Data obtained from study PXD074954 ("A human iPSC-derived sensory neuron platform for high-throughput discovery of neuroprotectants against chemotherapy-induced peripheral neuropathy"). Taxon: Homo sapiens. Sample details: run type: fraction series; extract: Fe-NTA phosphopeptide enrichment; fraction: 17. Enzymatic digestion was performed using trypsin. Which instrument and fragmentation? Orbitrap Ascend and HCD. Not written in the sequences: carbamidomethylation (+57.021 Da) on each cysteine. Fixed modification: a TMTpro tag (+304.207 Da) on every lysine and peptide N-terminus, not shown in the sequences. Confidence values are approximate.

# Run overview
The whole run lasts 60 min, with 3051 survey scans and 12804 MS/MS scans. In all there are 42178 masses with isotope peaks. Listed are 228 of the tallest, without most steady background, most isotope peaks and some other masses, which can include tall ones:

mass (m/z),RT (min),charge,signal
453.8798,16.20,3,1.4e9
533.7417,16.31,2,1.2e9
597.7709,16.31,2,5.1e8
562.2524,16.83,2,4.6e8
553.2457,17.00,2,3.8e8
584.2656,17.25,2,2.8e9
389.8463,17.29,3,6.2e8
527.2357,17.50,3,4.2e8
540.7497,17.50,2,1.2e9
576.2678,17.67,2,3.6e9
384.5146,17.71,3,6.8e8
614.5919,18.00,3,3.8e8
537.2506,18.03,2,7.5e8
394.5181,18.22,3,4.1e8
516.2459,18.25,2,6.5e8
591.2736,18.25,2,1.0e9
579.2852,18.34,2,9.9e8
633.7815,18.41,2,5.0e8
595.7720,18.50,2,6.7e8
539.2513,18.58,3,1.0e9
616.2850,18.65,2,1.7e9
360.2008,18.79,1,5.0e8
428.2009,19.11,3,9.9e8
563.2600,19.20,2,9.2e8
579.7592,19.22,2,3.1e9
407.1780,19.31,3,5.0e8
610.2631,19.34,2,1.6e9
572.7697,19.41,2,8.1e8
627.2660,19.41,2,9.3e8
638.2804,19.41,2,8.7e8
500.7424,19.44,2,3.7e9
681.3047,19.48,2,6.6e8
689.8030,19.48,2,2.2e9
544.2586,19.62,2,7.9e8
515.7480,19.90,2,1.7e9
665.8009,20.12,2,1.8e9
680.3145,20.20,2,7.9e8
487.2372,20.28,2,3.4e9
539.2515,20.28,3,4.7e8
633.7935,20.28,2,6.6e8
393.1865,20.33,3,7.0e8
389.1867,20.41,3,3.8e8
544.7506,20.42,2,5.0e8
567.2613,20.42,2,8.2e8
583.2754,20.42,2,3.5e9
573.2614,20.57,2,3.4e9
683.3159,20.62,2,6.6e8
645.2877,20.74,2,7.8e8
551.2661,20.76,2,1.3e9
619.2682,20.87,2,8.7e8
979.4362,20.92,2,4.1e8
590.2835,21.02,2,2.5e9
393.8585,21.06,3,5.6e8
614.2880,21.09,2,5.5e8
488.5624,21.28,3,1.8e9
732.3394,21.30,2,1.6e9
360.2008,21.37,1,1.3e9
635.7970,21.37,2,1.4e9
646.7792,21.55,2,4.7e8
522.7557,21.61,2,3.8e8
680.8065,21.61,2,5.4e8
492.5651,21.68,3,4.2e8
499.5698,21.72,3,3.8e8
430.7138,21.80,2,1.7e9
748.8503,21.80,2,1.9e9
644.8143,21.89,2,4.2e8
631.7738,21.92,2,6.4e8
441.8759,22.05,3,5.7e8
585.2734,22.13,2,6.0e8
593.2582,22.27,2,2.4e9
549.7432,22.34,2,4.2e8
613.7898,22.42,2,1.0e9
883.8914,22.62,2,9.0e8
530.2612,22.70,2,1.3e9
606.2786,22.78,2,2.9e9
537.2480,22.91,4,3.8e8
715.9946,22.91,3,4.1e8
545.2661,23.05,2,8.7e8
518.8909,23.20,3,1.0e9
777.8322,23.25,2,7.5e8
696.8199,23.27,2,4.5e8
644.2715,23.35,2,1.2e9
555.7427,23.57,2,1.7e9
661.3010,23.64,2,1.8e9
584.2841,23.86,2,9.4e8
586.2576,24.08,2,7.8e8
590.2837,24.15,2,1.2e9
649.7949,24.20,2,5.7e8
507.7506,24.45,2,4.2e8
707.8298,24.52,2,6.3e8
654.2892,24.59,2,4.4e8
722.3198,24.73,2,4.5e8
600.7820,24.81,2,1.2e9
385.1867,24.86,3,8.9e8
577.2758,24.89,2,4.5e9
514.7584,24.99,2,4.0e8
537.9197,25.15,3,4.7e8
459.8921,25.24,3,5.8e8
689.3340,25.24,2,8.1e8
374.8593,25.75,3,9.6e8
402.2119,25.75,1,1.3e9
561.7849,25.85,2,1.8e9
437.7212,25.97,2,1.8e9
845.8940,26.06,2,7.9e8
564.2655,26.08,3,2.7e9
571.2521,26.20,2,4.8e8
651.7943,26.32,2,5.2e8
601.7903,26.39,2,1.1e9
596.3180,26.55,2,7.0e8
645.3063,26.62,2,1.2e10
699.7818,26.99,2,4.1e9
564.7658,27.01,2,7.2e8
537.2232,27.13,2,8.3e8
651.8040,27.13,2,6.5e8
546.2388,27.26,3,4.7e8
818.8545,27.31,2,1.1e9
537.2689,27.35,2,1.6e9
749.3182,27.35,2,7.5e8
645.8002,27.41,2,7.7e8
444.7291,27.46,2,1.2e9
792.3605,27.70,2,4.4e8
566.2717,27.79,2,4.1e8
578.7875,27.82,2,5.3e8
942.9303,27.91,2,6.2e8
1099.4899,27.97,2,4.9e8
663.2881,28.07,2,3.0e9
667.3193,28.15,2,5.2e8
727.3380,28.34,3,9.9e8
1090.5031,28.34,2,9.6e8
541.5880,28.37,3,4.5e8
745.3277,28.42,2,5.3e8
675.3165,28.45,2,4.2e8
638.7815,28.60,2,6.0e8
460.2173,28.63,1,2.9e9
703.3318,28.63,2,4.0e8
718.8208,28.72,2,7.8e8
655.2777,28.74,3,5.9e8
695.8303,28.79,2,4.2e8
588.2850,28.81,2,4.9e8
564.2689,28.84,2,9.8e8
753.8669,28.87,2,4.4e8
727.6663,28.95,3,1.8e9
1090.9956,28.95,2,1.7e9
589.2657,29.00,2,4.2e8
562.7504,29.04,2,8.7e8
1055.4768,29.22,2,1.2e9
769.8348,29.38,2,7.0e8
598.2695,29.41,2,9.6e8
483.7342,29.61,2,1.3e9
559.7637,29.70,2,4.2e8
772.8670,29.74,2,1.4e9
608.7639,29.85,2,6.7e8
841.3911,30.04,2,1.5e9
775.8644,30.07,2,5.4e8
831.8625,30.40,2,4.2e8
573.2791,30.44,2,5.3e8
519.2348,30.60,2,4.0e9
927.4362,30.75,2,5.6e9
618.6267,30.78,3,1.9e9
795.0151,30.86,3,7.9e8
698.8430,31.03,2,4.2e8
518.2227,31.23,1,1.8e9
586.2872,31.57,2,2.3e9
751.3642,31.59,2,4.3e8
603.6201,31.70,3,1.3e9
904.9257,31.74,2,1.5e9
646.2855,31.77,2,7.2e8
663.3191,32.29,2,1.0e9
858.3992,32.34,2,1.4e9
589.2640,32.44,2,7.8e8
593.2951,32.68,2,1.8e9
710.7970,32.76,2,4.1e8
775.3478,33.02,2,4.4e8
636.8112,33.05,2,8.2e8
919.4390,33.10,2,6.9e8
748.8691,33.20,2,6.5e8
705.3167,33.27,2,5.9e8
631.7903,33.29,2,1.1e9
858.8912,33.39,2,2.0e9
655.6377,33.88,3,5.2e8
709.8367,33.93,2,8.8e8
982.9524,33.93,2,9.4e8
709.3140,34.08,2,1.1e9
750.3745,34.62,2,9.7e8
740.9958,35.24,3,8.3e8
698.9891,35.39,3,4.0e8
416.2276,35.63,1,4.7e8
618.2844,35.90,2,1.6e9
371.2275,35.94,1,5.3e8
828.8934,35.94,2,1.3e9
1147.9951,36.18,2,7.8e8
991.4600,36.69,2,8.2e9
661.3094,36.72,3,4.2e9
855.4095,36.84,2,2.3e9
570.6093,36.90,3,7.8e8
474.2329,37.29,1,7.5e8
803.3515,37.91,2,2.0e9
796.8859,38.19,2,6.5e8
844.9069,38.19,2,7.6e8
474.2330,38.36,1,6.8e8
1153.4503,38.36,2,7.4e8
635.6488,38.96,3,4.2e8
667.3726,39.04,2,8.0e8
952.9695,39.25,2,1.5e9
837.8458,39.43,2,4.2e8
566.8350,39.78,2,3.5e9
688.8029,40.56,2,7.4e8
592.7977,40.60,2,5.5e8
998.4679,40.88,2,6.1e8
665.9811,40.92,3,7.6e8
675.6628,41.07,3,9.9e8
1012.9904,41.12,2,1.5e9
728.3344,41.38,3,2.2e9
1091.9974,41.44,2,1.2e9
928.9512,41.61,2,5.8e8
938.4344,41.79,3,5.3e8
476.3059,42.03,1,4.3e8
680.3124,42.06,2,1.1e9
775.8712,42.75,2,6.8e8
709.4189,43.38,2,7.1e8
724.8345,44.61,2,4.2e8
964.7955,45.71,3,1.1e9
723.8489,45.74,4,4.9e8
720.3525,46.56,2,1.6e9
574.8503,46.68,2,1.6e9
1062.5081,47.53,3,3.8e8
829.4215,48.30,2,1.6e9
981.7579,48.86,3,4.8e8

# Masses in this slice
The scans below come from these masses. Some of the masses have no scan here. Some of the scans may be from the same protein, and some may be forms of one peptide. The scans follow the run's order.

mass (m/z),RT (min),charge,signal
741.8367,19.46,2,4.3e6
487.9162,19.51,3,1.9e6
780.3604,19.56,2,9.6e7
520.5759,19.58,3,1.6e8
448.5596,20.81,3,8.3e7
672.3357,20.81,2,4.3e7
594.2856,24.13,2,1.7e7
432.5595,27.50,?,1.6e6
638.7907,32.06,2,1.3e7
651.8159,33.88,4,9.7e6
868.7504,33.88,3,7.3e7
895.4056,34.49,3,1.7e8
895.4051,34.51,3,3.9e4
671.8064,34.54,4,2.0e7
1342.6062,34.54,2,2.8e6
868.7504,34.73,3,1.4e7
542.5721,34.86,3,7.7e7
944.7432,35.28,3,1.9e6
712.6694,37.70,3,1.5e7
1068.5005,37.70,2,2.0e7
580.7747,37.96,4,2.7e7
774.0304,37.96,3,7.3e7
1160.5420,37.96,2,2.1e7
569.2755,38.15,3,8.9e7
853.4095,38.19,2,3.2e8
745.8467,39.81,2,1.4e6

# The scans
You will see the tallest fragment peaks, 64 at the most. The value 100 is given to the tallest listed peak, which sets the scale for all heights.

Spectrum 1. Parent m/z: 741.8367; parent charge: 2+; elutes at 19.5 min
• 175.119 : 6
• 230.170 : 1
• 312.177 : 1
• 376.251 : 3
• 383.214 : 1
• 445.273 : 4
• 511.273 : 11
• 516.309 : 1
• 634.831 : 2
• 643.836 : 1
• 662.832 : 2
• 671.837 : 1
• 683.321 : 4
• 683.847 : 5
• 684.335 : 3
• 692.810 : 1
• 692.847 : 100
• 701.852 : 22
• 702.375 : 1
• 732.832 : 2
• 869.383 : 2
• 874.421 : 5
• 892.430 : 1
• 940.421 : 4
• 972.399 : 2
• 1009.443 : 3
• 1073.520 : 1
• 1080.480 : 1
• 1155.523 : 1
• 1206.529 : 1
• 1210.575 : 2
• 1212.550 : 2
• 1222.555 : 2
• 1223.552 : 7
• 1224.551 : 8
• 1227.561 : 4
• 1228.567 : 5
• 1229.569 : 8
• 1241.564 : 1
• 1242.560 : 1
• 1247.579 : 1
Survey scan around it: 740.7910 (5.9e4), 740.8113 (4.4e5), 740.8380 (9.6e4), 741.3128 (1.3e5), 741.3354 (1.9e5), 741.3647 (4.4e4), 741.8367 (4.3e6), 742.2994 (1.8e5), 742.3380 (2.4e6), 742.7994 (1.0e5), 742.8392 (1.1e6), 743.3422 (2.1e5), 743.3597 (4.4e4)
Ion assignments: 175.12 (y1 +R); 312.18 (y2 +H); 383.21 (y3 +A); 511.27 (y4 +Q); 683.32 (y6 +GD); 869.38 (y8 +GE); 940.42 (y9 +A); 376.25 (b1 +A); 972.40 (b7); 1009.44 (y10-H3PO4); 445.27 (b2-H3PO4); 516.31 (b3-H3PO4); 702.38 (b5-H3PO4); 874.42 (b7-H3PO4); 1073.52 (b9-H3PO4); 1210.58 (b10-H3PO4); 692.85 (prec-H3PO4++); 732.83 (prec-H2O++)
Peptide: AS[Phospho]AGEGDQAHR
Certainty: confident, 99%

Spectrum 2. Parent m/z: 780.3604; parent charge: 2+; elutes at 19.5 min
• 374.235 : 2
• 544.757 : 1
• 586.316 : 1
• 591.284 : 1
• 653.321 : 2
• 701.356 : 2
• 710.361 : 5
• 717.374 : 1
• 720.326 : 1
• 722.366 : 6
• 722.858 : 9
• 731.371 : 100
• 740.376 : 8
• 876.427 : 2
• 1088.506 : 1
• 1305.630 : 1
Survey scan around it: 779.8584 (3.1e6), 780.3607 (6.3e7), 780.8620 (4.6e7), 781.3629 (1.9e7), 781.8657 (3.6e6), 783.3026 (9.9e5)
Ion assignments: 591.28 (y7); 720.33 (y8 +E); 876.43 (y9 +R); 1088.51 (y11 +PD); 544.76 (y11++); 586.32 (b3-H3PO4); 731.37 (prec-H3PO4++)
Peptide: S[Phospho]PDREASGSGGR
Certainty: fairly confident, 90%

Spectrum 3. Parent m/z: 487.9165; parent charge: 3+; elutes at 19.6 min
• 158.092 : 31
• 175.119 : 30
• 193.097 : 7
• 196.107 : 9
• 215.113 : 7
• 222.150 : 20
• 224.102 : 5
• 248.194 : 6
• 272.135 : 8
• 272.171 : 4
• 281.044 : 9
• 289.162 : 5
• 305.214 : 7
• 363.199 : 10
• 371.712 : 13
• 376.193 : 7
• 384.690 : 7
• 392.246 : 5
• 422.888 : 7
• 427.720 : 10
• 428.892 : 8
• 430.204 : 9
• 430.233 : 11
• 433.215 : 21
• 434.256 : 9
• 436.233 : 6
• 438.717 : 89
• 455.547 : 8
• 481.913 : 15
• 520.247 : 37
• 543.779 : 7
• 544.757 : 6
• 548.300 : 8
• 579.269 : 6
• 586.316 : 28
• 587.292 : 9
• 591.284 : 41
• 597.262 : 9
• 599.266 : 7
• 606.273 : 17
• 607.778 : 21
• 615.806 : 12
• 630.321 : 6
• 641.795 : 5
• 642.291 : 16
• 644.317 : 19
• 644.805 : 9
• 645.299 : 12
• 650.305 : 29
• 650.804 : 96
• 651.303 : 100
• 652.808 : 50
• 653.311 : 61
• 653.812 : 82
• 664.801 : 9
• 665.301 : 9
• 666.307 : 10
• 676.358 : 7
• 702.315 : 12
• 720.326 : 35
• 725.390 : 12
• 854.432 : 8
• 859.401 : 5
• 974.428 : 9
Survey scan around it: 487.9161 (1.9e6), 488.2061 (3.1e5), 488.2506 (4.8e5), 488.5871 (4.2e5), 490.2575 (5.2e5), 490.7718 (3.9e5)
Compared with scan 2, the neutral mass is about 97.98 Da lighter. The peaks in common include that scan's y7, y8 and y11++.
Ion assignments: 175.12 (y1 +R); 289.16 (y3 +GG); 376.19 (y4 +S); 433.22 (y5 +G); 520.25 (y6 +S); 591.28 (y7 +A); 720.33 (y8 +E); 438.72 (y9++ +R); 544.76 (y11++ +PD); 586.32 (b3 +S[Dehydrated]PD); 371.71 (b4++ +R); 436.23 (b5++ +E); 543.78 (b8++ +ASG); 587.29 (b9++ +S); 615.81 (b10++ +G); 644.32 (b11++ +G); 158.09 (y1-NH3); 215.11 (y2-NH3); 272.14 (y3-NH3); 702.32 (y8-H2O); 859.40 (y9-NH3); 430.20 (y9-NH3++); 974.43 (y10-NH3); 725.39 (b4-NH3); 363.20 (b4-NH3++); 854.43 (b5-NH3); 427.72 (b5-NH3++); 481.91 (prec-H2O+++); 305.21 (cleaved tag)
Peptide: S[Dehydrated]PDREASGSGGR
Certainty: leaning, 80%
Alternatives: SPD[Dehydrated]REASGSGGR (doubtful, 5%)
Too few site-determining ions to place the modification firmly.

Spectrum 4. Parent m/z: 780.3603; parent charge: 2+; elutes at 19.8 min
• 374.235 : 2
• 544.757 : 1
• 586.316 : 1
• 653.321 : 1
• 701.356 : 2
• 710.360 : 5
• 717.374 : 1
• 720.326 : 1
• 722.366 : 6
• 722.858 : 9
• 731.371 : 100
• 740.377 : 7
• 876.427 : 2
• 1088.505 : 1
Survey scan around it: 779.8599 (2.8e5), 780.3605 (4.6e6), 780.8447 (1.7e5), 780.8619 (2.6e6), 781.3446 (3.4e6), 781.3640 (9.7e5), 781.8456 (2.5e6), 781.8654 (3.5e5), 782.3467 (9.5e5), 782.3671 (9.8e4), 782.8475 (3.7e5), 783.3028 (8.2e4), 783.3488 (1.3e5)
Same precursor as scan 2 and at about the same time. The peaks in common include that scan's y8, y9, y11 and y11++.
Ion assignments: 720.33 (y8); 876.43 (y9 +R); 1088.51 (y11 +PD); 544.76 (y11++); 586.32 (b3-H3PO4); 731.37 (prec-H3PO4++)
Peptide: S[Phospho]PDREASGSGGR
Certainty: fairly confident, 90%

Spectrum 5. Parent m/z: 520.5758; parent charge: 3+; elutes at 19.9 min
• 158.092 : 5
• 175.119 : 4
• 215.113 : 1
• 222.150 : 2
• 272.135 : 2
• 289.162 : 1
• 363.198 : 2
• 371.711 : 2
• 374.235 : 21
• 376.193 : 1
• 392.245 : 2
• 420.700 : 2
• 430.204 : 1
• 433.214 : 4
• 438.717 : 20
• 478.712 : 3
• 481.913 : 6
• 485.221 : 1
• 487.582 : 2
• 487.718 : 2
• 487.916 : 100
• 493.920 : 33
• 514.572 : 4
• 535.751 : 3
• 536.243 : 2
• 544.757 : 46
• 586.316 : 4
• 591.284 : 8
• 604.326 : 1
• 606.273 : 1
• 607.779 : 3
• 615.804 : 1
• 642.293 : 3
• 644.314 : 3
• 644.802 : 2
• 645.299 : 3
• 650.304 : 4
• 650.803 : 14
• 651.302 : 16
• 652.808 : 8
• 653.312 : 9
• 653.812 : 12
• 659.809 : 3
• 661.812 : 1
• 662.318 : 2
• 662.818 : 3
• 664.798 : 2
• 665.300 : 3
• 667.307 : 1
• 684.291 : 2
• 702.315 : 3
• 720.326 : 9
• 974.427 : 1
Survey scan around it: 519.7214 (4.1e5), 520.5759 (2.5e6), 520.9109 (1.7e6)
The same neutral mass as scan 2, at another charge and at about the same time. Shared peaks include scan 2's y7, y8 and y11++.
Ion assignments: 175.12 (y1 +R); 289.16 (y3 +GG); 376.19 (y4 +S); 433.21 (y5 +G); 591.28 (y7 +AS); 720.33 (y8 +E); 438.72 (y9++ +R); 544.76 (y11++ +PD); 684.29 (b3 +S[Phospho]PD); 420.70 (b4++ +R); 485.22 (b5++ +E); 664.80 (b10++); 158.09 (y1-NH3); 215.11 (y2-NH3); 272.14 (y3-NH3); 702.32 (y8-H2O); 430.20 (y9-NH3++); 974.43 (y10-NH3); 487.72 (y10-NH3++); 535.75 (y11-H2O++); 536.24 (y11-NH3++); 586.32 (b3-H3PO4); 371.71 (b4-H3PO4++); 615.80 (b10-H3PO4++); 644.31 (b11-H3PO4++); 487.92 (prec-H3PO4+++); 514.57 (prec-H2O+++)
Peptide: S[Phospho]PDREASGSGGR
Certainty: confident, 99%

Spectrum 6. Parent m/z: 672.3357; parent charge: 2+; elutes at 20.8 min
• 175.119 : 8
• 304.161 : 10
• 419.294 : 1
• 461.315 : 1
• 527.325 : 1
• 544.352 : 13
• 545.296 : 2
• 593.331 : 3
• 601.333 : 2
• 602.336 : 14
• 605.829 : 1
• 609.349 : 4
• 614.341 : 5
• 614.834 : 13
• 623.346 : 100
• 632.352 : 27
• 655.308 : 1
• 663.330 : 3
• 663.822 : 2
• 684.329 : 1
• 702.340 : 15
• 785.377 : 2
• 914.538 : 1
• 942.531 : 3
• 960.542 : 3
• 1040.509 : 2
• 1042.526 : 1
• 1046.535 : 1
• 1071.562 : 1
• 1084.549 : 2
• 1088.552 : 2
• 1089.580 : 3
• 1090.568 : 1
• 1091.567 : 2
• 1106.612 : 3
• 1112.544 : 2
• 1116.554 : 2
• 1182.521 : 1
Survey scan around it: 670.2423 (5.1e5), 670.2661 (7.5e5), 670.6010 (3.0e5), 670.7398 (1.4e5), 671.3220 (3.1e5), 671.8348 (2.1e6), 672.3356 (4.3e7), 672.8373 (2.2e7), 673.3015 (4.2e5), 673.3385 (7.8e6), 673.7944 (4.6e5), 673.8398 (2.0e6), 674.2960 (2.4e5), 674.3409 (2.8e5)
Ion assignments: 175.12 (y1 +R); 304.16 (y2 +E); 702.34 (y6); 461.32 (b1 +R); 1040.51 (b6); 684.33 (y6-H2O); 785.38 (y7-H3PO4); 544.35 (b2-H3PO4); 942.53 (b6-H3PO4); 623.35 (prec-H3PO4++); 663.33 (prec-H2O++); 663.82 (prec-NH3++)
Peptide: RT[Phospho]PTAEER
Certainty: confident, 99%

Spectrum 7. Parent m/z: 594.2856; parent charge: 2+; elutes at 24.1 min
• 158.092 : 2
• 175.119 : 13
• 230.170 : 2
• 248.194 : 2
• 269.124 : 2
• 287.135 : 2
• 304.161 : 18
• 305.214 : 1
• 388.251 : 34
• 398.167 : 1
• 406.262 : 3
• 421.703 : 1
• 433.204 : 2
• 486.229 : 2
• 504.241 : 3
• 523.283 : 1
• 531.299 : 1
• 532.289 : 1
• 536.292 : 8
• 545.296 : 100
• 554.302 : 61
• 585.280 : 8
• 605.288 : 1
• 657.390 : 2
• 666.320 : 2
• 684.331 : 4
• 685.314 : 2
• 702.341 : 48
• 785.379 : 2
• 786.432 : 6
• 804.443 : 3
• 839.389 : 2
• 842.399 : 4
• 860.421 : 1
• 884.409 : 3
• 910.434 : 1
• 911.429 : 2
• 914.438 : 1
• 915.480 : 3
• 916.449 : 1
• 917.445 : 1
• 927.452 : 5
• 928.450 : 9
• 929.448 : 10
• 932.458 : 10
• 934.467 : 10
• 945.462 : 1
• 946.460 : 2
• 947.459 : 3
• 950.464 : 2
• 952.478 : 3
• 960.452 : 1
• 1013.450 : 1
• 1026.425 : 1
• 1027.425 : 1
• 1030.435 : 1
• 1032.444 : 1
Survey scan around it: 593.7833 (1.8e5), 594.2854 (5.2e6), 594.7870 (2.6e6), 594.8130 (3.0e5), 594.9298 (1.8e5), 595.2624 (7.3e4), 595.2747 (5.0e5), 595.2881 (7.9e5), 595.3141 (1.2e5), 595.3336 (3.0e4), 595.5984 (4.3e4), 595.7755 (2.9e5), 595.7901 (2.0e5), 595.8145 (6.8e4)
Against scan 6, this peptide measures about 156.10 Da lighter. Recurring here: that scan's y1, y2 and y6. Shifted by that mass: that scan's b6 to 884.41 (b5 here).
Ion assignments: 175.12 (y1 +R); 304.16 (y2 +E); 433.20 (y3 +E); 504.24 (y4 +A); 605.29 (y5 +T); 702.34 (y6 +P); 486.23 (b1 +T[Phospho]); 684.33 (b3 +PT); 884.41 (b5 +AE); 1013.45 (b6 +E); 158.09 (y1-NH3); 287.14 (y2-NH3); 685.31 (y6-NH3); 666.32 (b3-H2O); 657.39 (b4-H3PO4); 786.43 (b5-H3PO4); 915.48 (b6-H3PO4); 545.30 (prec-H3PO4++); 585.28 (prec-H2O++); 305.21 (cleaved tag)
Peptide: T[Phospho]PTAEER
Certainty: confident, 99%

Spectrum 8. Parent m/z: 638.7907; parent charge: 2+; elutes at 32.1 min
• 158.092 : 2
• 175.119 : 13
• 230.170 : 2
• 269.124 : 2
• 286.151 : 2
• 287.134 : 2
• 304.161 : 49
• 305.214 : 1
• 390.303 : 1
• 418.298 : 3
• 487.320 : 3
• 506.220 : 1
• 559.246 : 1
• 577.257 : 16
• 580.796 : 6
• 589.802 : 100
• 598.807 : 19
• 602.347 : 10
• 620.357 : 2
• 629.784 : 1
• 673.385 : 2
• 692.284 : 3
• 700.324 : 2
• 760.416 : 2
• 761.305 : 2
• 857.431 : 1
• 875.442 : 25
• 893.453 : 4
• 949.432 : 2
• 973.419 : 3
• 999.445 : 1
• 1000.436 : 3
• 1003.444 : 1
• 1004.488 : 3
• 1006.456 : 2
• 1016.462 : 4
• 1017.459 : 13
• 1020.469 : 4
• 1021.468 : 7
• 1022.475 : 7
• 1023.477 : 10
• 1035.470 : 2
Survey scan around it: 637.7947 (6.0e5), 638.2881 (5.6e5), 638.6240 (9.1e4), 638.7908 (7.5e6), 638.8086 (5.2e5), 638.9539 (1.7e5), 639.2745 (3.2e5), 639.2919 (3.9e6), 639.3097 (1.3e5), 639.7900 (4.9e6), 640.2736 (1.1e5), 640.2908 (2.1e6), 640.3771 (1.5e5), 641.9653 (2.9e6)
Ion assignments: 175.12 (y1 +R); 304.16 (y2 +E); 506.22 (y4 +SD); 577.26 (y5 +A); 692.28 (y6 +D); 418.30 (b1 +L); 700.32 (b3 +S[Phospho]D); 973.42 (b6 +ASD); 158.09 (y1-NH3); 286.15 (y2-H2O); 287.13 (y2-NH3); 559.25 (y5-H2O); 761.31 (y7-H3PO4); 487.32 (b2-H3PO4); 602.35 (b3-H3PO4); 673.39 (b4-H3PO4); 760.42 (b5-H3PO4); 875.44 (b6-H3PO4); 1004.49 (b7-H3PO4); 390.30 (a1); 589.80 (prec-H3PO4++); 629.78 (prec-H2O++); 305.21 (cleaved tag)
Peptide: LS[Phospho]DASDER
Certainty: confident, 99%

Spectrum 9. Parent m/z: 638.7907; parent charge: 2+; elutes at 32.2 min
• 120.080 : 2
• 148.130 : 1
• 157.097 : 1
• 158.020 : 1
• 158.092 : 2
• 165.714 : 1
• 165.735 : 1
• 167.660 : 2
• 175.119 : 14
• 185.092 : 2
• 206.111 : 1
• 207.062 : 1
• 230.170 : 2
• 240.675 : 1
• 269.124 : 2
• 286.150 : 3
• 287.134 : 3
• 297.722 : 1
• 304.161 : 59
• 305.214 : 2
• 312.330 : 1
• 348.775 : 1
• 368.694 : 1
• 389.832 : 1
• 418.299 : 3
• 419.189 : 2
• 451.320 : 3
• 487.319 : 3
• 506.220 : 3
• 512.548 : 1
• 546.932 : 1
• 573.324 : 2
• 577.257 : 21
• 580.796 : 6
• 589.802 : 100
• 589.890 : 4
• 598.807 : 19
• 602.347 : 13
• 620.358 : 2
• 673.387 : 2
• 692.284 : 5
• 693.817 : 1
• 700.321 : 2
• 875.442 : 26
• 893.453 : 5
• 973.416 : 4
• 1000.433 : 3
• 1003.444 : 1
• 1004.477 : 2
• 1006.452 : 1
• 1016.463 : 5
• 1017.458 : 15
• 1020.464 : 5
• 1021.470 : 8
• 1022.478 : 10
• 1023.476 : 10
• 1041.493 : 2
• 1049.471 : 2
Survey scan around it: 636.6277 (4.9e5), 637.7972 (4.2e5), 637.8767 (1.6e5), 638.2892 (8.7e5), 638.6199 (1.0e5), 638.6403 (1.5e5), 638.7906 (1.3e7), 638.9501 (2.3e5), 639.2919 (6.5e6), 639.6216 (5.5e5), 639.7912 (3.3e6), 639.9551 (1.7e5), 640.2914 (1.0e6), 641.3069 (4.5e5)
The same precursor as scan 8 and at about the same time. Recurring here: that scan's b1, b3, b6, y1, y2, y4, y5 and y6.
Ion assignments: 175.12 (y1 +R); 304.16 (y2 +E); 419.19 (y3 +D); 506.22 (y4 +S); 577.26 (y5 +A); 692.28 (y6 +D); 418.30 (b1 +L); 700.32 (b3 +S[Phospho]D); 973.42 (b6 +ASD); 158.09 (y1-NH3); 286.15 (y2-H2O); 287.13 (y2-NH3); 487.32 (b2-H3PO4); 602.35 (b3-H3PO4); 673.39 (b4-H3PO4); 875.44 (b6-H3PO4); 1004.48 (b7-H3PO4); 589.80 (prec-H3PO4++); 305.21 (cleaved tag)
Peptide: LS[Phospho]DASDER
Certainty: confident, 99%

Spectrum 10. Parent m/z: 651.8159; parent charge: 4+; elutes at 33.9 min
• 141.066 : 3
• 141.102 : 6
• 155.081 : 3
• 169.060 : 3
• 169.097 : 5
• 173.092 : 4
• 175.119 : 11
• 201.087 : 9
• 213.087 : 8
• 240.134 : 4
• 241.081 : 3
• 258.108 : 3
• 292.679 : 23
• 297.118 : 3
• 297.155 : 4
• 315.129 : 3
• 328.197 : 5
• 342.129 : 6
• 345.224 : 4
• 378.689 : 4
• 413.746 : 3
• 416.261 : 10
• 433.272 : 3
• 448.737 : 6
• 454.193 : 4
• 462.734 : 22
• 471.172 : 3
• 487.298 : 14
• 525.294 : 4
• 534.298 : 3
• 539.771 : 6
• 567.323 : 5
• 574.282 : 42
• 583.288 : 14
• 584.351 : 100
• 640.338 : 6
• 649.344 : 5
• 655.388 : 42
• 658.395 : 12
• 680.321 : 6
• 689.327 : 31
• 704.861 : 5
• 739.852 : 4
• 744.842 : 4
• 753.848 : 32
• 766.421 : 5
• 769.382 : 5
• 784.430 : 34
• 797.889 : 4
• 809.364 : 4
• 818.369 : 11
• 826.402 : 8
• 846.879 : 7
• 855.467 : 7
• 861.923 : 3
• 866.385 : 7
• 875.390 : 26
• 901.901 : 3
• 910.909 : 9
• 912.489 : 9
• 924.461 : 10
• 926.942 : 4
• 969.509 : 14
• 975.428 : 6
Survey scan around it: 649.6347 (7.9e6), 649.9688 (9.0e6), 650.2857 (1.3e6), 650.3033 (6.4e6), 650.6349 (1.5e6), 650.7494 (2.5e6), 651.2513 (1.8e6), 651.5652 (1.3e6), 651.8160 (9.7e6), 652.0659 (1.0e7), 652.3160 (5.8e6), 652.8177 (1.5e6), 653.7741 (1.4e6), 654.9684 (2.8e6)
Ion assignments: 175.12 (y1 +R); 345.22 (y3 +GI); 416.26 (y4 +A); 487.30 (y5 +A); 584.35 (y6 +P); 292.68 (y6++); 655.39 (y7 +A); 328.20 (y7++); 784.43 (y8 +E); 855.47 (y9 +A); 912.49 (y10 +G); 969.51 (y11 +G); 433.27 (b1 +Q); 378.69 (b3++ +RS[Phospho]); 924.46 (b5 +PA); 462.73 (b5++); 539.77 (b7++ +PG); 583.29 (b8++ +S); 689.33 (b10++ +PD); 753.85 (b11++ +E); 818.37 (b12++ +E); 846.88 (b13++ +G); 875.39 (b14++ +G); 910.91 (b15++ +A); 975.43 (b16++ +E); 567.32 (y6-NH3); 766.42 (y8-H2O); 658.40 (b3-H3PO4); 413.75 (b5-H3PO4++); 534.30 (b8-H3PO4++); 574.28 (b8-H2O++); 640.34 (b10-H3PO4++); 680.32 (b10-H2O++); 704.86 (b11-H3PO4++); 744.84 (b11-H2O++); 769.38 (b12-H3PO4++); 809.36 (b12-H2O++); 797.89 (b13-H3PO4++); 826.40 (b14-H3PO4++); 866.39 (b14-H2O++); 861.92 (b15-H3PO4++); 901.90 (b15-H2O++); 141.10 (internal-PA-CO); 155.08 (internal-PG); 169.10 (internal-PA); 173.09 (internal-AE-CO); 201.09 (internal-AE); 213.09 (internal-PD); 240.13 (internal-APA); 258.11 (internal-GAE); 297.16 (internal-PAAG); 315.13 (internal-EGGA); 342.13 (internal-PDE); 454.19 (internal-PGSPD); 471.17 (internal-PDEE)
Peptide: QRS[Phospho]PAPGSPDEEGGAEAPAAGIR
Certainty: confident, 99%

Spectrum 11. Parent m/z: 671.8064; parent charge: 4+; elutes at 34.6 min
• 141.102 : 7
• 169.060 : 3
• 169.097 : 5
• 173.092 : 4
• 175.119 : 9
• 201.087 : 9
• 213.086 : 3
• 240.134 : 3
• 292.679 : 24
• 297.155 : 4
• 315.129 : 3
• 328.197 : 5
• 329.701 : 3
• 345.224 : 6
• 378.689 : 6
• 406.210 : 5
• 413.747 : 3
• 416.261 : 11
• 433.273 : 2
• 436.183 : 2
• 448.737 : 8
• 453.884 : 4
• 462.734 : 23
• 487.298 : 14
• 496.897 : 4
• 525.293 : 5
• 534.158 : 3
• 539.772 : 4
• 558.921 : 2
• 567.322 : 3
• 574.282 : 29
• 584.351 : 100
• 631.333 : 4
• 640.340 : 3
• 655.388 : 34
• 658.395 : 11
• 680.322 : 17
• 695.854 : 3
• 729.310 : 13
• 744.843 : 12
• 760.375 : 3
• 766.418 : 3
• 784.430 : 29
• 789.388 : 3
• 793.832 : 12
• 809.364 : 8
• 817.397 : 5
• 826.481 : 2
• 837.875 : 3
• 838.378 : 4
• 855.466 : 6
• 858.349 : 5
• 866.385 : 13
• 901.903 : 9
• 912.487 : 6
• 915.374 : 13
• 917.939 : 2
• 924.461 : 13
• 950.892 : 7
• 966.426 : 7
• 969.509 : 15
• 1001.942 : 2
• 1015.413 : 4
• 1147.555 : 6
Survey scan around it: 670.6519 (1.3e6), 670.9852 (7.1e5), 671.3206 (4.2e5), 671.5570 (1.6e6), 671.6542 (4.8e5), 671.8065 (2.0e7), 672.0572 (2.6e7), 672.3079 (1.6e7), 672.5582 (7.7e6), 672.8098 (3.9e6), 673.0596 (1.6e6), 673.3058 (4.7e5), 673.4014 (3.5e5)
Against scan 10, this peptide measures about 79.96 Da heavier. The peaks in common include that scan's y6, y6++, y7, y7++, y8, y9, y10 and y11. Moved by the same mass, divided by the ion's charge: that scan's b10++ to 729.31, b11++ to 793.83, b12++ to 858.35, b14++ to 915.37, b15++ to 950.89.
Ion assignments: 175.12 (y1 +R); 345.22 (y3 +GI); 416.26 (y4 +A); 487.30 (y5 +A); 584.35 (y6 +P); 292.68 (y6++); 655.39 (y7 +A); 328.20 (y7++); 784.43 (y8 +E); 855.47 (y9 +A); 912.49 (y10 +G); 969.51 (y11 +G); 433.27 (b1 +Q); 378.69 (b3++ +RS[Phospho]); 924.46 (b5 +PA); 462.73 (b5++); 539.77 (b7++ +PG); 729.31 (b10++ +S[Phospho]PD); 793.83 (b11++ +E); 858.35 (b12++ +E); 915.37 (b14++ +GG); 950.89 (b15++ +A); 1015.41 (b16++ +E); 567.32 (y6-NH3); 766.42 (y8-H2O); 658.40 (b3-H3PO4); 329.70 (b3-H3PO4++); 826.48 (b5-H3PO4); 413.75 (b5-H3PO4++); 1147.56 (b8-H3PO4); 574.28 (b8-H3PO4++); 680.32 (b10-H3PO4++); 744.84 (b11-H3PO4++); 809.36 (b12-H3PO4++); 837.88 (b13-H3PO4++); 866.39 (b14-H3PO4++); 901.90 (b15-H3PO4++); 966.43 (b16-H3PO4++); 1001.94 (b17-H3PO4++); 141.10 (internal-PA-CO); 169.10 (internal-PA); 173.09 (internal-AE-CO); 201.09 (internal-AE); 213.09 (internal-PD); 240.13 (internal-APA); 297.16 (internal-PAAG); 315.13 (internal-EGGA); 534.16 (internal-PGS[Phospho]PD); 838.38 (b13-H3PO4++ isotope)
Peptide: QRS[Phospho]PAPGS[Phospho]PDEEGGAEAPAAGIR
Certainty: confident, 99%

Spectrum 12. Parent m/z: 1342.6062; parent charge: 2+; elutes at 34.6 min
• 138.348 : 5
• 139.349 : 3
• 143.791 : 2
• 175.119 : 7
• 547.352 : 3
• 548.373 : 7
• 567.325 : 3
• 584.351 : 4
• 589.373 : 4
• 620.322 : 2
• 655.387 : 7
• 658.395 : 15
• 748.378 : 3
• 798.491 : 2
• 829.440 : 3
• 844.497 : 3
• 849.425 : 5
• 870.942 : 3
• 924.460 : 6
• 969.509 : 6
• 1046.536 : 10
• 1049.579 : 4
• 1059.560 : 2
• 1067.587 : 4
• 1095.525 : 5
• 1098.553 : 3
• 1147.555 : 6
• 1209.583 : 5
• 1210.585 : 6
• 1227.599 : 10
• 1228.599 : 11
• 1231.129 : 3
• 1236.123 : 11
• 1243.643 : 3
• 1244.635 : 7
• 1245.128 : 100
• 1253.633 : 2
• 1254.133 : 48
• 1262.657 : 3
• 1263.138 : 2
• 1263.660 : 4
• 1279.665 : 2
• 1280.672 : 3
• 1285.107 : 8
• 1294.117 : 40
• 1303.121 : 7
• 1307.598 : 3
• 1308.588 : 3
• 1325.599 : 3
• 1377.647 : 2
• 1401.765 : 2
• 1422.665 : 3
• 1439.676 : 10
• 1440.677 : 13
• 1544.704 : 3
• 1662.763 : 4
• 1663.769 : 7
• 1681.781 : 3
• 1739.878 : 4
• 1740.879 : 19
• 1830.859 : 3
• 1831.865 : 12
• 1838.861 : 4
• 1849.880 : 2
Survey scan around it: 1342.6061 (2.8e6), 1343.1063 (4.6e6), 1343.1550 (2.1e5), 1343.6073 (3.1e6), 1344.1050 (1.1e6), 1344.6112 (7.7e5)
Same neutral mass as scan 11, at another charge and at about the same time. Shared peaks include that scan's b5, y1, y6, y7 and y11.
Ion assignments: 175.12 (y1 +R); 584.35 (y6); 655.39 (y7 +A); 969.51 (y11); 1098.55 (y12 +E); 1227.60 (y13 +E); 1439.68 (y15 +PD); 589.37 (b2 +QR); 924.46 (b5 +S[Phospho]PA); 567.33 (y6-NH3); 1209.58 (y13-H2O); 1325.60 (y14-NH3); 1662.76 (y18-H3PO4); 1830.86 (y20-H3PO4); 658.40 (b3-H3PO4); 1147.56 (b8-H3PO4); 1210.59 (y13-H2O isotope); 1228.60 (y13 isotope); 1440.68 (y15 isotope)
Peptide: QRS[Phospho]PAPGS[Phospho]PDEEGGAEAPAAGIR
Certainty: confident, 99%

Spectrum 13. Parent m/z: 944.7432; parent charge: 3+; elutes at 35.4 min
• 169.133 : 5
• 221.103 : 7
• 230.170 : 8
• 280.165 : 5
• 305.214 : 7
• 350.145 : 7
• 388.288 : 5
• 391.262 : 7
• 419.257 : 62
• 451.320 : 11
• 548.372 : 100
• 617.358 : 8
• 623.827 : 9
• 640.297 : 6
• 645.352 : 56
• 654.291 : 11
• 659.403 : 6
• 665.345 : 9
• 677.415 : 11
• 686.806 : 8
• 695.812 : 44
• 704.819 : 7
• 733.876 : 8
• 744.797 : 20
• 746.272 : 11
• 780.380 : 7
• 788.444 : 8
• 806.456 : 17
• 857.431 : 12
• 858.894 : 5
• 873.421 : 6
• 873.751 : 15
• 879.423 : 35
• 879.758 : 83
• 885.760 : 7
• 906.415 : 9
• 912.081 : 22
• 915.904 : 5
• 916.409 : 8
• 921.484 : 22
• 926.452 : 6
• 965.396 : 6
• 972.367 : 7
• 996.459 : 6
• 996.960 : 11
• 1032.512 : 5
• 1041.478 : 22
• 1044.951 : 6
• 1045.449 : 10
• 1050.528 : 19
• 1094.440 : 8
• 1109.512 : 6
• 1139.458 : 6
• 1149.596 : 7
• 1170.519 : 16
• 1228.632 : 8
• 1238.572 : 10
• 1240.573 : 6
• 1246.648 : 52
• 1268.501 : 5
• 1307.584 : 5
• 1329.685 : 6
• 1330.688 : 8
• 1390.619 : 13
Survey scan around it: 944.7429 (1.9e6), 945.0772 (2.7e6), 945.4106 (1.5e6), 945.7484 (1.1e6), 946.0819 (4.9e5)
Ion assignments: 451.32 (y1 +K); 548.37 (y2 +P); 677.42 (y3 +E); 806.46 (y4 +E); 921.48 (y5 +D); 1050.53 (y6 +E); 1149.60 (y7 +V); 1246.65 (y8 +P); 623.83 (y8++); 1094.44 (y15++); 419.26 (b1 +N); 645.35 (b3 +PE); 857.43 (b5 +PD); 1139.46 (b7 +S[Phospho]D); 1268.50 (b8 +E); 659.40 (y3-H2O); 788.44 (y4-H2O); 1032.51 (y6-H2O); 1228.63 (y8-H2O); 1329.69 (y9-H3PO4); 665.35 (y9-H3PO4++); 733.88 (y10-H3PO4++); 1045.45 (y15-H3PO4++); 926.45 (b6-H3PO4); 1041.48 (b7-H3PO4); 1170.52 (b8-H3PO4); 1307.58 (b9-H3PO4); 654.29 (b9-H3PO4++); 744.80 (b10-H3PO4++); 391.26 (a1); 617.36 (a3); 912.08 (prec-H3PO4+++); 305.21 (cleaved tag); 1330.69 (y9-H3PO4 isotope)
Peptide: NPEPDS[Phospho]DEHT[Phospho]PVEDEEPK
Certainty: confident, 99%

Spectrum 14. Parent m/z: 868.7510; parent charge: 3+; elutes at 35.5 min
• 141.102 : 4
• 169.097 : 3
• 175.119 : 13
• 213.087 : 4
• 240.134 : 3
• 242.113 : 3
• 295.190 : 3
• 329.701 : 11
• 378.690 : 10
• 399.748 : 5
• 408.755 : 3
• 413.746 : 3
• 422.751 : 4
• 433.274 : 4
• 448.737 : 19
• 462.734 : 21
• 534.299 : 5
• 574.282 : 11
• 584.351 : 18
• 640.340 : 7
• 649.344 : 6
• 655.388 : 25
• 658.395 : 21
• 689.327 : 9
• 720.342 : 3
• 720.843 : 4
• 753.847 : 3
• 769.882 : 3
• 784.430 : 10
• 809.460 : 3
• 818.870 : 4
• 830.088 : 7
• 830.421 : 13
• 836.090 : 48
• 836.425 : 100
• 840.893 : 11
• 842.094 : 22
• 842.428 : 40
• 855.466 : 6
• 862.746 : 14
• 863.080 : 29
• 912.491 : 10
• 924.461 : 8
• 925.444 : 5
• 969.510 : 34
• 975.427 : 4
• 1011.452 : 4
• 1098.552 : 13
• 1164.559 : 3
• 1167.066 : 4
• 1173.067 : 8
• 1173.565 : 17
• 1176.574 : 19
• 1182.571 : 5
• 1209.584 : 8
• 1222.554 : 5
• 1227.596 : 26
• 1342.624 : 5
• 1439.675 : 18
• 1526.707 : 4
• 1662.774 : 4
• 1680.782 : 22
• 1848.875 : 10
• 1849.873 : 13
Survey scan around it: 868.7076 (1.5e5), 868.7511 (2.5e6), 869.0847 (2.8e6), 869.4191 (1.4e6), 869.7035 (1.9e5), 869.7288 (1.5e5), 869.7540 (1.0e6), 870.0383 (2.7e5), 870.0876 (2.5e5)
Same neutral mass as scan 10, in a different charge state, but 2 min later. Recurring here: scan 10's b16++, y1, y6, y7, y8, y9, y10 and y11.
Ion assignments: 175.12 (y1 +R); 584.35 (y6); 655.39 (y7 +A); 784.43 (y8 +E); 855.47 (y9 +A); 912.49 (y10 +G); 969.51 (y11 +G); 1098.55 (y12 +E); 1227.60 (y13 +E); 1342.62 (y14 +D); 1439.68 (y15 +P); 720.34 (y15++); 1526.71 (y16 +S); 1680.78 (y18 +PG); 840.89 (y18++); 1848.88 (y20 +PA); 433.27 (b1 +Q); 295.19 (b2++ +R); 378.69 (b3++ +S[Phospho]); 924.46 (b5 +PA); 462.73 (b5++); 689.33 (b10++); 753.85 (b11++ +E); 975.43 (b16++); 1209.58 (y13-H2O); 1662.77 (y18-H2O); 658.40 (b3-H3PO4); 329.70 (b3-H3PO4++); 413.75 (b5-H3PO4++); 534.30 (b8-H3PO4++); 574.28 (b8-H2O++); 640.34 (b10-H3PO4++); 836.09 (prec-H3PO4+++); 862.75 (prec-H2O+++); 863.08 (prec-NH3+++); 141.10 (internal-PA-CO); 169.10 (internal-PA); 213.09 (internal-PD); 240.13 (internal-APA); 242.11 (internal-PGS); 720.84 (y15++ isotope); 836.43 (prec-H3PO4+++ isotope); 1849.87 (y20 isotope)
Peptide: QRS[Phospho]PAPGSPDEEGGAEAPAAGIR
Certainty: confident, 99%

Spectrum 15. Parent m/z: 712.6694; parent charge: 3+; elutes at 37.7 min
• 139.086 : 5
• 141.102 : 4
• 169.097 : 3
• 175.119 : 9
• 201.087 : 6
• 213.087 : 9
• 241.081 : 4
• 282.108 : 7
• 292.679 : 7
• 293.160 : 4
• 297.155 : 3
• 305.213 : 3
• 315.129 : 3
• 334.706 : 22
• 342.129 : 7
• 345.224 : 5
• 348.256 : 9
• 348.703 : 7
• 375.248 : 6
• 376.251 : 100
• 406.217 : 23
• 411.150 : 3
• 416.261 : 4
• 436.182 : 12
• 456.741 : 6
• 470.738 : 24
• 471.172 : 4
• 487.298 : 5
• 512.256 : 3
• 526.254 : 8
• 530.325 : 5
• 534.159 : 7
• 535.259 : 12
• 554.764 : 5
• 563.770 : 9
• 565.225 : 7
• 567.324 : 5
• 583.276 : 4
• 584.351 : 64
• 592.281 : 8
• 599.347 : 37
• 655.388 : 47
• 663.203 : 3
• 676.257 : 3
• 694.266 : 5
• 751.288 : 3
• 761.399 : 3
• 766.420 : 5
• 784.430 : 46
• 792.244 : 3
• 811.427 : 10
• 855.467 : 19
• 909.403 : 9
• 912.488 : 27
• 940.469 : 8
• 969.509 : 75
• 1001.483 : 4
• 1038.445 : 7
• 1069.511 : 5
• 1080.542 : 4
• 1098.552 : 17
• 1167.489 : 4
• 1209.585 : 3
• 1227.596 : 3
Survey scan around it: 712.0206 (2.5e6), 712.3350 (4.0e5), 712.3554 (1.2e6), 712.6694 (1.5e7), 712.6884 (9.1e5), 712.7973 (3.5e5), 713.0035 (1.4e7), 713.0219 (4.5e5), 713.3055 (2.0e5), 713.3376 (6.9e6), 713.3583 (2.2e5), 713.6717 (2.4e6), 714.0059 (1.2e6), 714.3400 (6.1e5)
Against scan 14, the neutral mass is about 468.24 Da lighter. Shared peaks include scan 14's y6, y7, y8, y9, y10, y11, y12 and y13.
Ion assignments: 175.12 (y1 +R); 345.22 (y3 +GI); 416.26 (y4 +A); 487.30 (y5 +A); 584.35 (y6 +P); 292.68 (y6++); 655.39 (y7 +A); 784.43 (y8 +E); 855.47 (y9 +A); 912.49 (y10 +G); 969.51 (y11 +G); 1098.55 (y12 +E); 1227.60 (y13 +E); 376.25 (b1 +A); 530.33 (b3 +PG); 909.40 (b6 +S[Phospho]PD); 1038.45 (b7 +E); 1167.49 (b8 +E); 567.32 (y6-NH3); 766.42 (y8-H2O); 1080.54 (y12-H2O); 1209.59 (y13-H2O); 599.35 (b4-H3PO4); 811.43 (b6-H3PO4); 940.47 (b7-H3PO4); 1069.51 (b8-H3PO4); 348.26 (a1); 141.10 (internal-AP-CO); 169.10 (internal-AP); 201.09 (internal-AE); 213.09 (internal-PD); 297.16 (internal-PAAG); 315.13 (internal-EGGA); 342.13 (internal-PDE); 471.17 (internal-PDEE); 534.16 (internal-PGS[Phospho]PD); 663.20 (internal-PGS[Phospho]PDE); 305.21 (cleaved tag)
Peptide: APGS[Phospho]PDEEGGAEAPAAGIR
Certainty: confident, 99%

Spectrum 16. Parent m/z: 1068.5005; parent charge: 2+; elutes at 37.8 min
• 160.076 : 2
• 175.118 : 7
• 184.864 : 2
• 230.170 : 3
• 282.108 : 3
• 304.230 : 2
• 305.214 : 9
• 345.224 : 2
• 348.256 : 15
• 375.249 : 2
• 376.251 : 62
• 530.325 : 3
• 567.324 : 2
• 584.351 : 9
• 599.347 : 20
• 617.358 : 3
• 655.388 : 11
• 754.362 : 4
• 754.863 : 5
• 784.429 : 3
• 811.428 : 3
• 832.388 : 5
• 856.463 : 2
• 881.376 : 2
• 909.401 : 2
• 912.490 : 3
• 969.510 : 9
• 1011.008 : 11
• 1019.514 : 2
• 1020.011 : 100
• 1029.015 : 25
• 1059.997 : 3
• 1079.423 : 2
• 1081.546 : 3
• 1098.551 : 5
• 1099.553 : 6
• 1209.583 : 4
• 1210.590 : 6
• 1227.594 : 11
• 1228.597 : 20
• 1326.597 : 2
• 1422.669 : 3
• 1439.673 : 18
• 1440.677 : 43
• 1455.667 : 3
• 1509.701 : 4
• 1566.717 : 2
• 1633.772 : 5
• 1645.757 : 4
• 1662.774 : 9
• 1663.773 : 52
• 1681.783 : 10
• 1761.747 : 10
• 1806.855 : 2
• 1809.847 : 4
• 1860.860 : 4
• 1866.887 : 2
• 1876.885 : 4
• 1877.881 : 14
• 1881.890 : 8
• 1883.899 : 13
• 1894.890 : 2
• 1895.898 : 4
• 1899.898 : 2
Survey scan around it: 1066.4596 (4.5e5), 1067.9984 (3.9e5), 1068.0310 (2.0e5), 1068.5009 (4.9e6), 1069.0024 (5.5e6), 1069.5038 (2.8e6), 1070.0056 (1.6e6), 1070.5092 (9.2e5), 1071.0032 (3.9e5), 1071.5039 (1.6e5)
The same neutral mass as scan 15, at another charge and at about the same time. Shared peaks include scan 15's y3, y6, y7, y8, y10, y11, y12 and y13.
Ion assignments: 175.12 (y1 +R); 345.22 (y3 +GI); 584.35 (y6 +PAA); 655.39 (y7 +A); 784.43 (y8 +E); 912.49 (y10 +GA); 969.51 (y11 +G); 1098.55 (y12 +E); 1227.59 (y13 +E); 1439.67 (y15 +PD); 376.25 (b1 +A); 530.33 (b3 +PG); 909.40 (b6 +S[Phospho]PD); 567.32 (y6-NH3); 1209.58 (y13-H2O); 1662.77 (y18-H3PO4); 599.35 (b4-H3PO4); 811.43 (b6-H3PO4); 348.26 (a1); 1019.51 (prec-H3PO4++); 305.21 (cleaved tag); 1099.55 (y12 isotope)
Peptide: APGS[Phospho]PDEEGGAEAPAAGIR
Certainty: confident, 99%

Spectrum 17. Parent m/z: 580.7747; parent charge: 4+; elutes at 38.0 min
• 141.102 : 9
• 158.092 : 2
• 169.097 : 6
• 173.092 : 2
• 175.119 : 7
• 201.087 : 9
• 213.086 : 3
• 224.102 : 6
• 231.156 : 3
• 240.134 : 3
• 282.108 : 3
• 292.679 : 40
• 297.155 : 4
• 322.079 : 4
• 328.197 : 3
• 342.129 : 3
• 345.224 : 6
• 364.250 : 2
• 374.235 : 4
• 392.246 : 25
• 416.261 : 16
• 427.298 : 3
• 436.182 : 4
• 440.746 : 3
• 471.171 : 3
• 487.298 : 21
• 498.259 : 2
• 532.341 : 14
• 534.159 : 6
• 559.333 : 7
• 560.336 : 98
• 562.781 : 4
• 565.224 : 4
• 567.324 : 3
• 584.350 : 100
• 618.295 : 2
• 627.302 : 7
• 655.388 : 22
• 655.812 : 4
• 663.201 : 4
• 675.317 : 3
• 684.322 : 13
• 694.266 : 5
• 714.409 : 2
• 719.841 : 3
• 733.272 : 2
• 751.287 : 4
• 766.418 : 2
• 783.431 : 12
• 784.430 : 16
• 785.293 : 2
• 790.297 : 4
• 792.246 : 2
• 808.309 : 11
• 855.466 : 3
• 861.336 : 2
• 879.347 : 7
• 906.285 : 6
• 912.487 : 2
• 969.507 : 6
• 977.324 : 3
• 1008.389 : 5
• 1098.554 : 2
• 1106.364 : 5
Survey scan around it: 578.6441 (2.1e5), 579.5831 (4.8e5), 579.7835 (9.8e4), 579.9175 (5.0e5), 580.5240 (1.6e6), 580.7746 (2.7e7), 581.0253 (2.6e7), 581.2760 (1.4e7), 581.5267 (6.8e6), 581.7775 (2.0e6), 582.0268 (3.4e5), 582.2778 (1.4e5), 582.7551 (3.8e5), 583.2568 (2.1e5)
Relative to scan 16, this peptide measures about 184.08 Da heavier. The peaks in common include that scan's y1, y3, y6, y7, y8, y10, y11 and y12. Moved by the same mass: that scan's b1 to 560.34 (b3 here), b3 to 714.41 (b5 here).
Ion assignments: 175.12 (y1 +R); 345.22 (y3 +GI); 416.26 (y4 +A); 487.30 (y5 +A); 584.35 (y6 +P); 292.68 (y6++); 655.39 (y7 +A); 328.20 (y7++); 784.43 (y8 +E); 855.47 (y9 +A); 912.49 (y10 +G); 969.51 (y11 +G); 1098.55 (y12 +E); 392.25 (b1 +S); 560.34 (b3 +PA); 714.41 (b5 +PG); 158.09 (y1-NH3); 567.32 (y6-NH3); 766.42 (y8-H2O); 783.43 (b6-H3PO4); 364.25 (a1); 532.34 (a3); 141.10 (internal-PA-CO); 169.10 (internal-PA); 173.09 (internal-AE-CO); 201.09 (internal-AE); 213.09 (internal-PD); 240.13 (internal-APA); 297.16 (internal-PAAG); 322.08 (internal-PGS[Phospho]); 342.13 (internal-PDE); 471.17 (internal-PDEE); 534.16 (internal-PGS[Phospho]PD); 663.20 (internal-PGS[Phospho]PDE)
Peptide: SPAPGS[Phospho]PDEEGGAEAPAAGIR
Certainty: confident, 99%

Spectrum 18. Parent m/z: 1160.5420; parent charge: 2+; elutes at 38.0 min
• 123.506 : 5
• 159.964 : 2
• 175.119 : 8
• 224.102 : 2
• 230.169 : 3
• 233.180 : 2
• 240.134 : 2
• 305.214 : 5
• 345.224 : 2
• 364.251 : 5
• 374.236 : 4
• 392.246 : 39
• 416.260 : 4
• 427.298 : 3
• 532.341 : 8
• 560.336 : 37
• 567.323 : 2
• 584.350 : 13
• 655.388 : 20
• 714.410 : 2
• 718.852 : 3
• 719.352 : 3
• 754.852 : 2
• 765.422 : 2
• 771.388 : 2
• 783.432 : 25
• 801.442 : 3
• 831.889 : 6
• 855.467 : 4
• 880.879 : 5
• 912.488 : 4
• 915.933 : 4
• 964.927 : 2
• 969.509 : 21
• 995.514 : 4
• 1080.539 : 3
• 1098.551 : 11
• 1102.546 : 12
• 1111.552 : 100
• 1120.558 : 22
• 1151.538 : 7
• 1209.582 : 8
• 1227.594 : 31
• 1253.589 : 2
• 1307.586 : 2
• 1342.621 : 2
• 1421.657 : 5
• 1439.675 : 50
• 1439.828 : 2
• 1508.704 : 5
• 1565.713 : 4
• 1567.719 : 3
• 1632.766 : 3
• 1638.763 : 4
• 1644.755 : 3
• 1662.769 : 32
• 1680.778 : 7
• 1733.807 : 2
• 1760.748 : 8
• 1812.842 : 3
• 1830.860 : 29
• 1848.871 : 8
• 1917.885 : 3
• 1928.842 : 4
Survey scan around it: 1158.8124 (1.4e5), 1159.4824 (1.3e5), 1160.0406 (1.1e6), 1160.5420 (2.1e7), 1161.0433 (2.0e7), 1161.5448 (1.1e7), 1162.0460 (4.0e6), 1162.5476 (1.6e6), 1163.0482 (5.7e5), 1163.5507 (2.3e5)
The same neutral mass as scan 17, in a different charge state and at about the same time. Recurring here: scan 17's y3, y4, y6, y7, y9, y10, y11 and y12.
Ion assignments: 175.12 (y1 +R); 345.22 (y3 +GI); 416.26 (y4 +A); 584.35 (y6 +PA); 655.39 (y7 +A); 855.47 (y9 +AE); 912.49 (y10 +G); 969.51 (y11 +G); 1098.55 (y12 +E); 1227.59 (y13 +E); 1342.62 (y14 +D); 1439.68 (y15 +P); 1760.75 (y18 +PGS[Phospho]); 880.88 (y18++); 1928.84 (y20 +PA); 964.93 (y20++); 392.25 (b1 +S); 560.34 (b3 +PA); 714.41 (b5 +PG); 567.32 (y6-NH3); 1080.54 (y12-H2O); 1209.58 (y13-H2O); 1421.66 (y15-H2O); 1508.70 (y16-H3PO4); 754.85 (y16-H3PO4++); 1565.71 (y17-H3PO4); 1662.77 (y18-H3PO4); 831.89 (y18-H3PO4++); 1733.81 (y19-H3PO4); 1830.86 (y20-H3PO4); 915.93 (y20-H3PO4++); 783.43 (b6-H3PO4); 995.51 (b8-H3PO4); 1253.59 (b10-H3PO4); 1567.72 (b14-H3PO4); 1638.76 (b15-H3PO4); 364.25 (a1); 532.34 (a3); 1111.55 (prec-H3PO4++); 1151.54 (prec-H2O++); 240.13 (internal-APA); 305.21 (cleaved tag)
Peptide: SPAPGS[Phospho]PDEEGGAEAPAAGIR
Certainty: confident, 99%

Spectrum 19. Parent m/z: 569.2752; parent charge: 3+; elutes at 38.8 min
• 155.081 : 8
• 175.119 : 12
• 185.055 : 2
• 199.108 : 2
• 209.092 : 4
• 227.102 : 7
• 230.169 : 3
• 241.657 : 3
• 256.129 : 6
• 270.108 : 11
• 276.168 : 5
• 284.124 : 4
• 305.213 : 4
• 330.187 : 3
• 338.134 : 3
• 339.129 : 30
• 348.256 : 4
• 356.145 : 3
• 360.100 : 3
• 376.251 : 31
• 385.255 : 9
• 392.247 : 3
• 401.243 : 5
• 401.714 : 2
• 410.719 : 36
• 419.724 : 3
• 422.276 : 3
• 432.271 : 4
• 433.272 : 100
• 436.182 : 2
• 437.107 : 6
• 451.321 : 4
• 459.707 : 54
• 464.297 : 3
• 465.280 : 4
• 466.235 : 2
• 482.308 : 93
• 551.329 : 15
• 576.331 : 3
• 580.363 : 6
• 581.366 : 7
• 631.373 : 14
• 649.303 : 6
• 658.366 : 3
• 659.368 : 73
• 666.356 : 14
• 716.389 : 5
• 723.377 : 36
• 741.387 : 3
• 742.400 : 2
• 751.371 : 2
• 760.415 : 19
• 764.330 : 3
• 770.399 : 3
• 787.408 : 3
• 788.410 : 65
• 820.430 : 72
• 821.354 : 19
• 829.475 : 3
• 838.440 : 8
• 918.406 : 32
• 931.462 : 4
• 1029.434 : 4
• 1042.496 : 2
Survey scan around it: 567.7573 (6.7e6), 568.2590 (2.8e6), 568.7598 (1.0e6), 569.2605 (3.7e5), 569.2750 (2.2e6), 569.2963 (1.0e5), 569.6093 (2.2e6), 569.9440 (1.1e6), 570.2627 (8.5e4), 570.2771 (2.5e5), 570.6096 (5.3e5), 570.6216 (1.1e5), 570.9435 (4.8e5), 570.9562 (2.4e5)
Ion assignments: 175.12 (y1 +R); 385.26 (y3 +PL); 482.31 (y4 +P); 241.66 (y4++); 649.30 (y5 +S[Phospho]); 764.33 (y6 +D); 821.35 (y7 +G); 918.41 (y8 +P); 459.71 (y8++); 376.25 (b1 +A); 433.27 (b2 +G); 659.37 (b4 +PE); 788.41 (b5 +E); 464.30 (y4-H2O); 465.28 (y4-NH3); 551.33 (y5-H3PO4); 276.17 (y5-H3PO4++); 666.36 (y6-H3PO4); 723.38 (y7-H3PO4); 820.43 (y8-H3PO4); 410.72 (y8-H3PO4++); 1029.43 (y9-H2O); 770.40 (b5-H2O); 348.26 (a1); 631.37 (a4); 760.42 (a5); 155.08 (internal-GP); 199.11 (internal-PE-CO); 209.09 (internal-PE-H2O); 227.10 (internal-PE); 270.11 (internal-PGD); 284.12 (internal-GPE); 338.13 (internal-PEE-H2O); 356.15 (internal-PEE); 437.11 (internal-PGDS[Phospho]); 305.21 (cleaved tag)
Peptide: AGPEEPGDS[Phospho]PPLR
Certainty: confident, 99%

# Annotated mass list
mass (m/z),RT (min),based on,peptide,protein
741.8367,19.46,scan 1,AS[Phospho]AGEGDQAHR,SYNM
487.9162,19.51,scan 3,S[Dehydrated]PDREASGSGGR (site uncertain),NKAP
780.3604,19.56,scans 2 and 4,S[Phospho]PDREASGSGGR,NKAP
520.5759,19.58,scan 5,S[Phospho]PDREASGSGGR,NKAP
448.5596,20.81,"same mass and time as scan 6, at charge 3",RT[Phospho]PTAEER,FTO
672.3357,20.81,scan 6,RT[Phospho]PTAEER,FTO
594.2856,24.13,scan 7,T[Phospho]PTAEER,FTO
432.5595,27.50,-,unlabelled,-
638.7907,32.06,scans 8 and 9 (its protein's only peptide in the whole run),LS[Phospho]DASDER,FAM91A1 (rests on one peptide)
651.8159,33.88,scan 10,QRS[Phospho]PAPGSPDEEGGAEAPAAGIR,SYNM
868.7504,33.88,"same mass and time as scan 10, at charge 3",QRS[Phospho]PAPGSPDEEGGAEAPAAGIR,SYNM
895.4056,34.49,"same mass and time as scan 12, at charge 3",QRS[Phospho]PAPGS[Phospho]PDEEGGAEAPAAGIR,SYNM
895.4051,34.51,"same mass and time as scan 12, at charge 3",QRS[Phospho]PAPGS[Phospho]PDEEGGAEAPAAGIR,SYNM
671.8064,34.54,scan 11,QRS[Phospho]PAPGS[Phospho]PDEEGGAEAPAAGIR,SYNM
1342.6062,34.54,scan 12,QRS[Phospho]PAPGS[Phospho]PDEEGGAEAPAAGIR,SYNM
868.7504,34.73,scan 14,QRS[Phospho]PAPGSPDEEGGAEAPAAGIR,SYNM
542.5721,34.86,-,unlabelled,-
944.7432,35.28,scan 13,NPEPDS[Phospho]DEHT[Phospho]PVEDEEPK,NKAP
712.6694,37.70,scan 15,APGS[Phospho]PDEEGGAEAPAAGIR,SYNM
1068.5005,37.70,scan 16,APGS[Phospho]PDEEGGAEAPAAGIR,SYNM
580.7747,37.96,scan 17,SPAPGS[Phospho]PDEEGGAEAPAAGIR,SYNM
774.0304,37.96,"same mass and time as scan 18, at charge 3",SPAPGS[Phospho]PDEEGGAEAPAAGIR,SYNM
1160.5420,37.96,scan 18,SPAPGS[Phospho]PDEEGGAEAPAAGIR,SYNM
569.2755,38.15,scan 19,AGPEEPGDS[Phospho]PPLR,SCAP
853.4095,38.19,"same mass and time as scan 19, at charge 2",AGPEEPGDS[Phospho]PPLR,SCAP
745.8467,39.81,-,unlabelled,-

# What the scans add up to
- Scans 1, 10, 11, 12, 14, 15, 16, 17 and 18: 4 peptides of Synemin (SYNM, O15061). These scans cover residues 1042-1064 and 1507-1517 of its 1565 residues.
- Scans 2, 3, 4, 5 and 13: 2 peptides of NF-kappa-B-activating protein (NKAP, Q8N5F7). These scans cover residues 9-20 and 152-169 of its 415 residues.
- Scans 6 and 7: 2 peptides of Alpha-ketoglutarate-dependent dioxygenase FTO (FTO, Q9C0B1). These scans cover residues 3-10 of its 505 residues.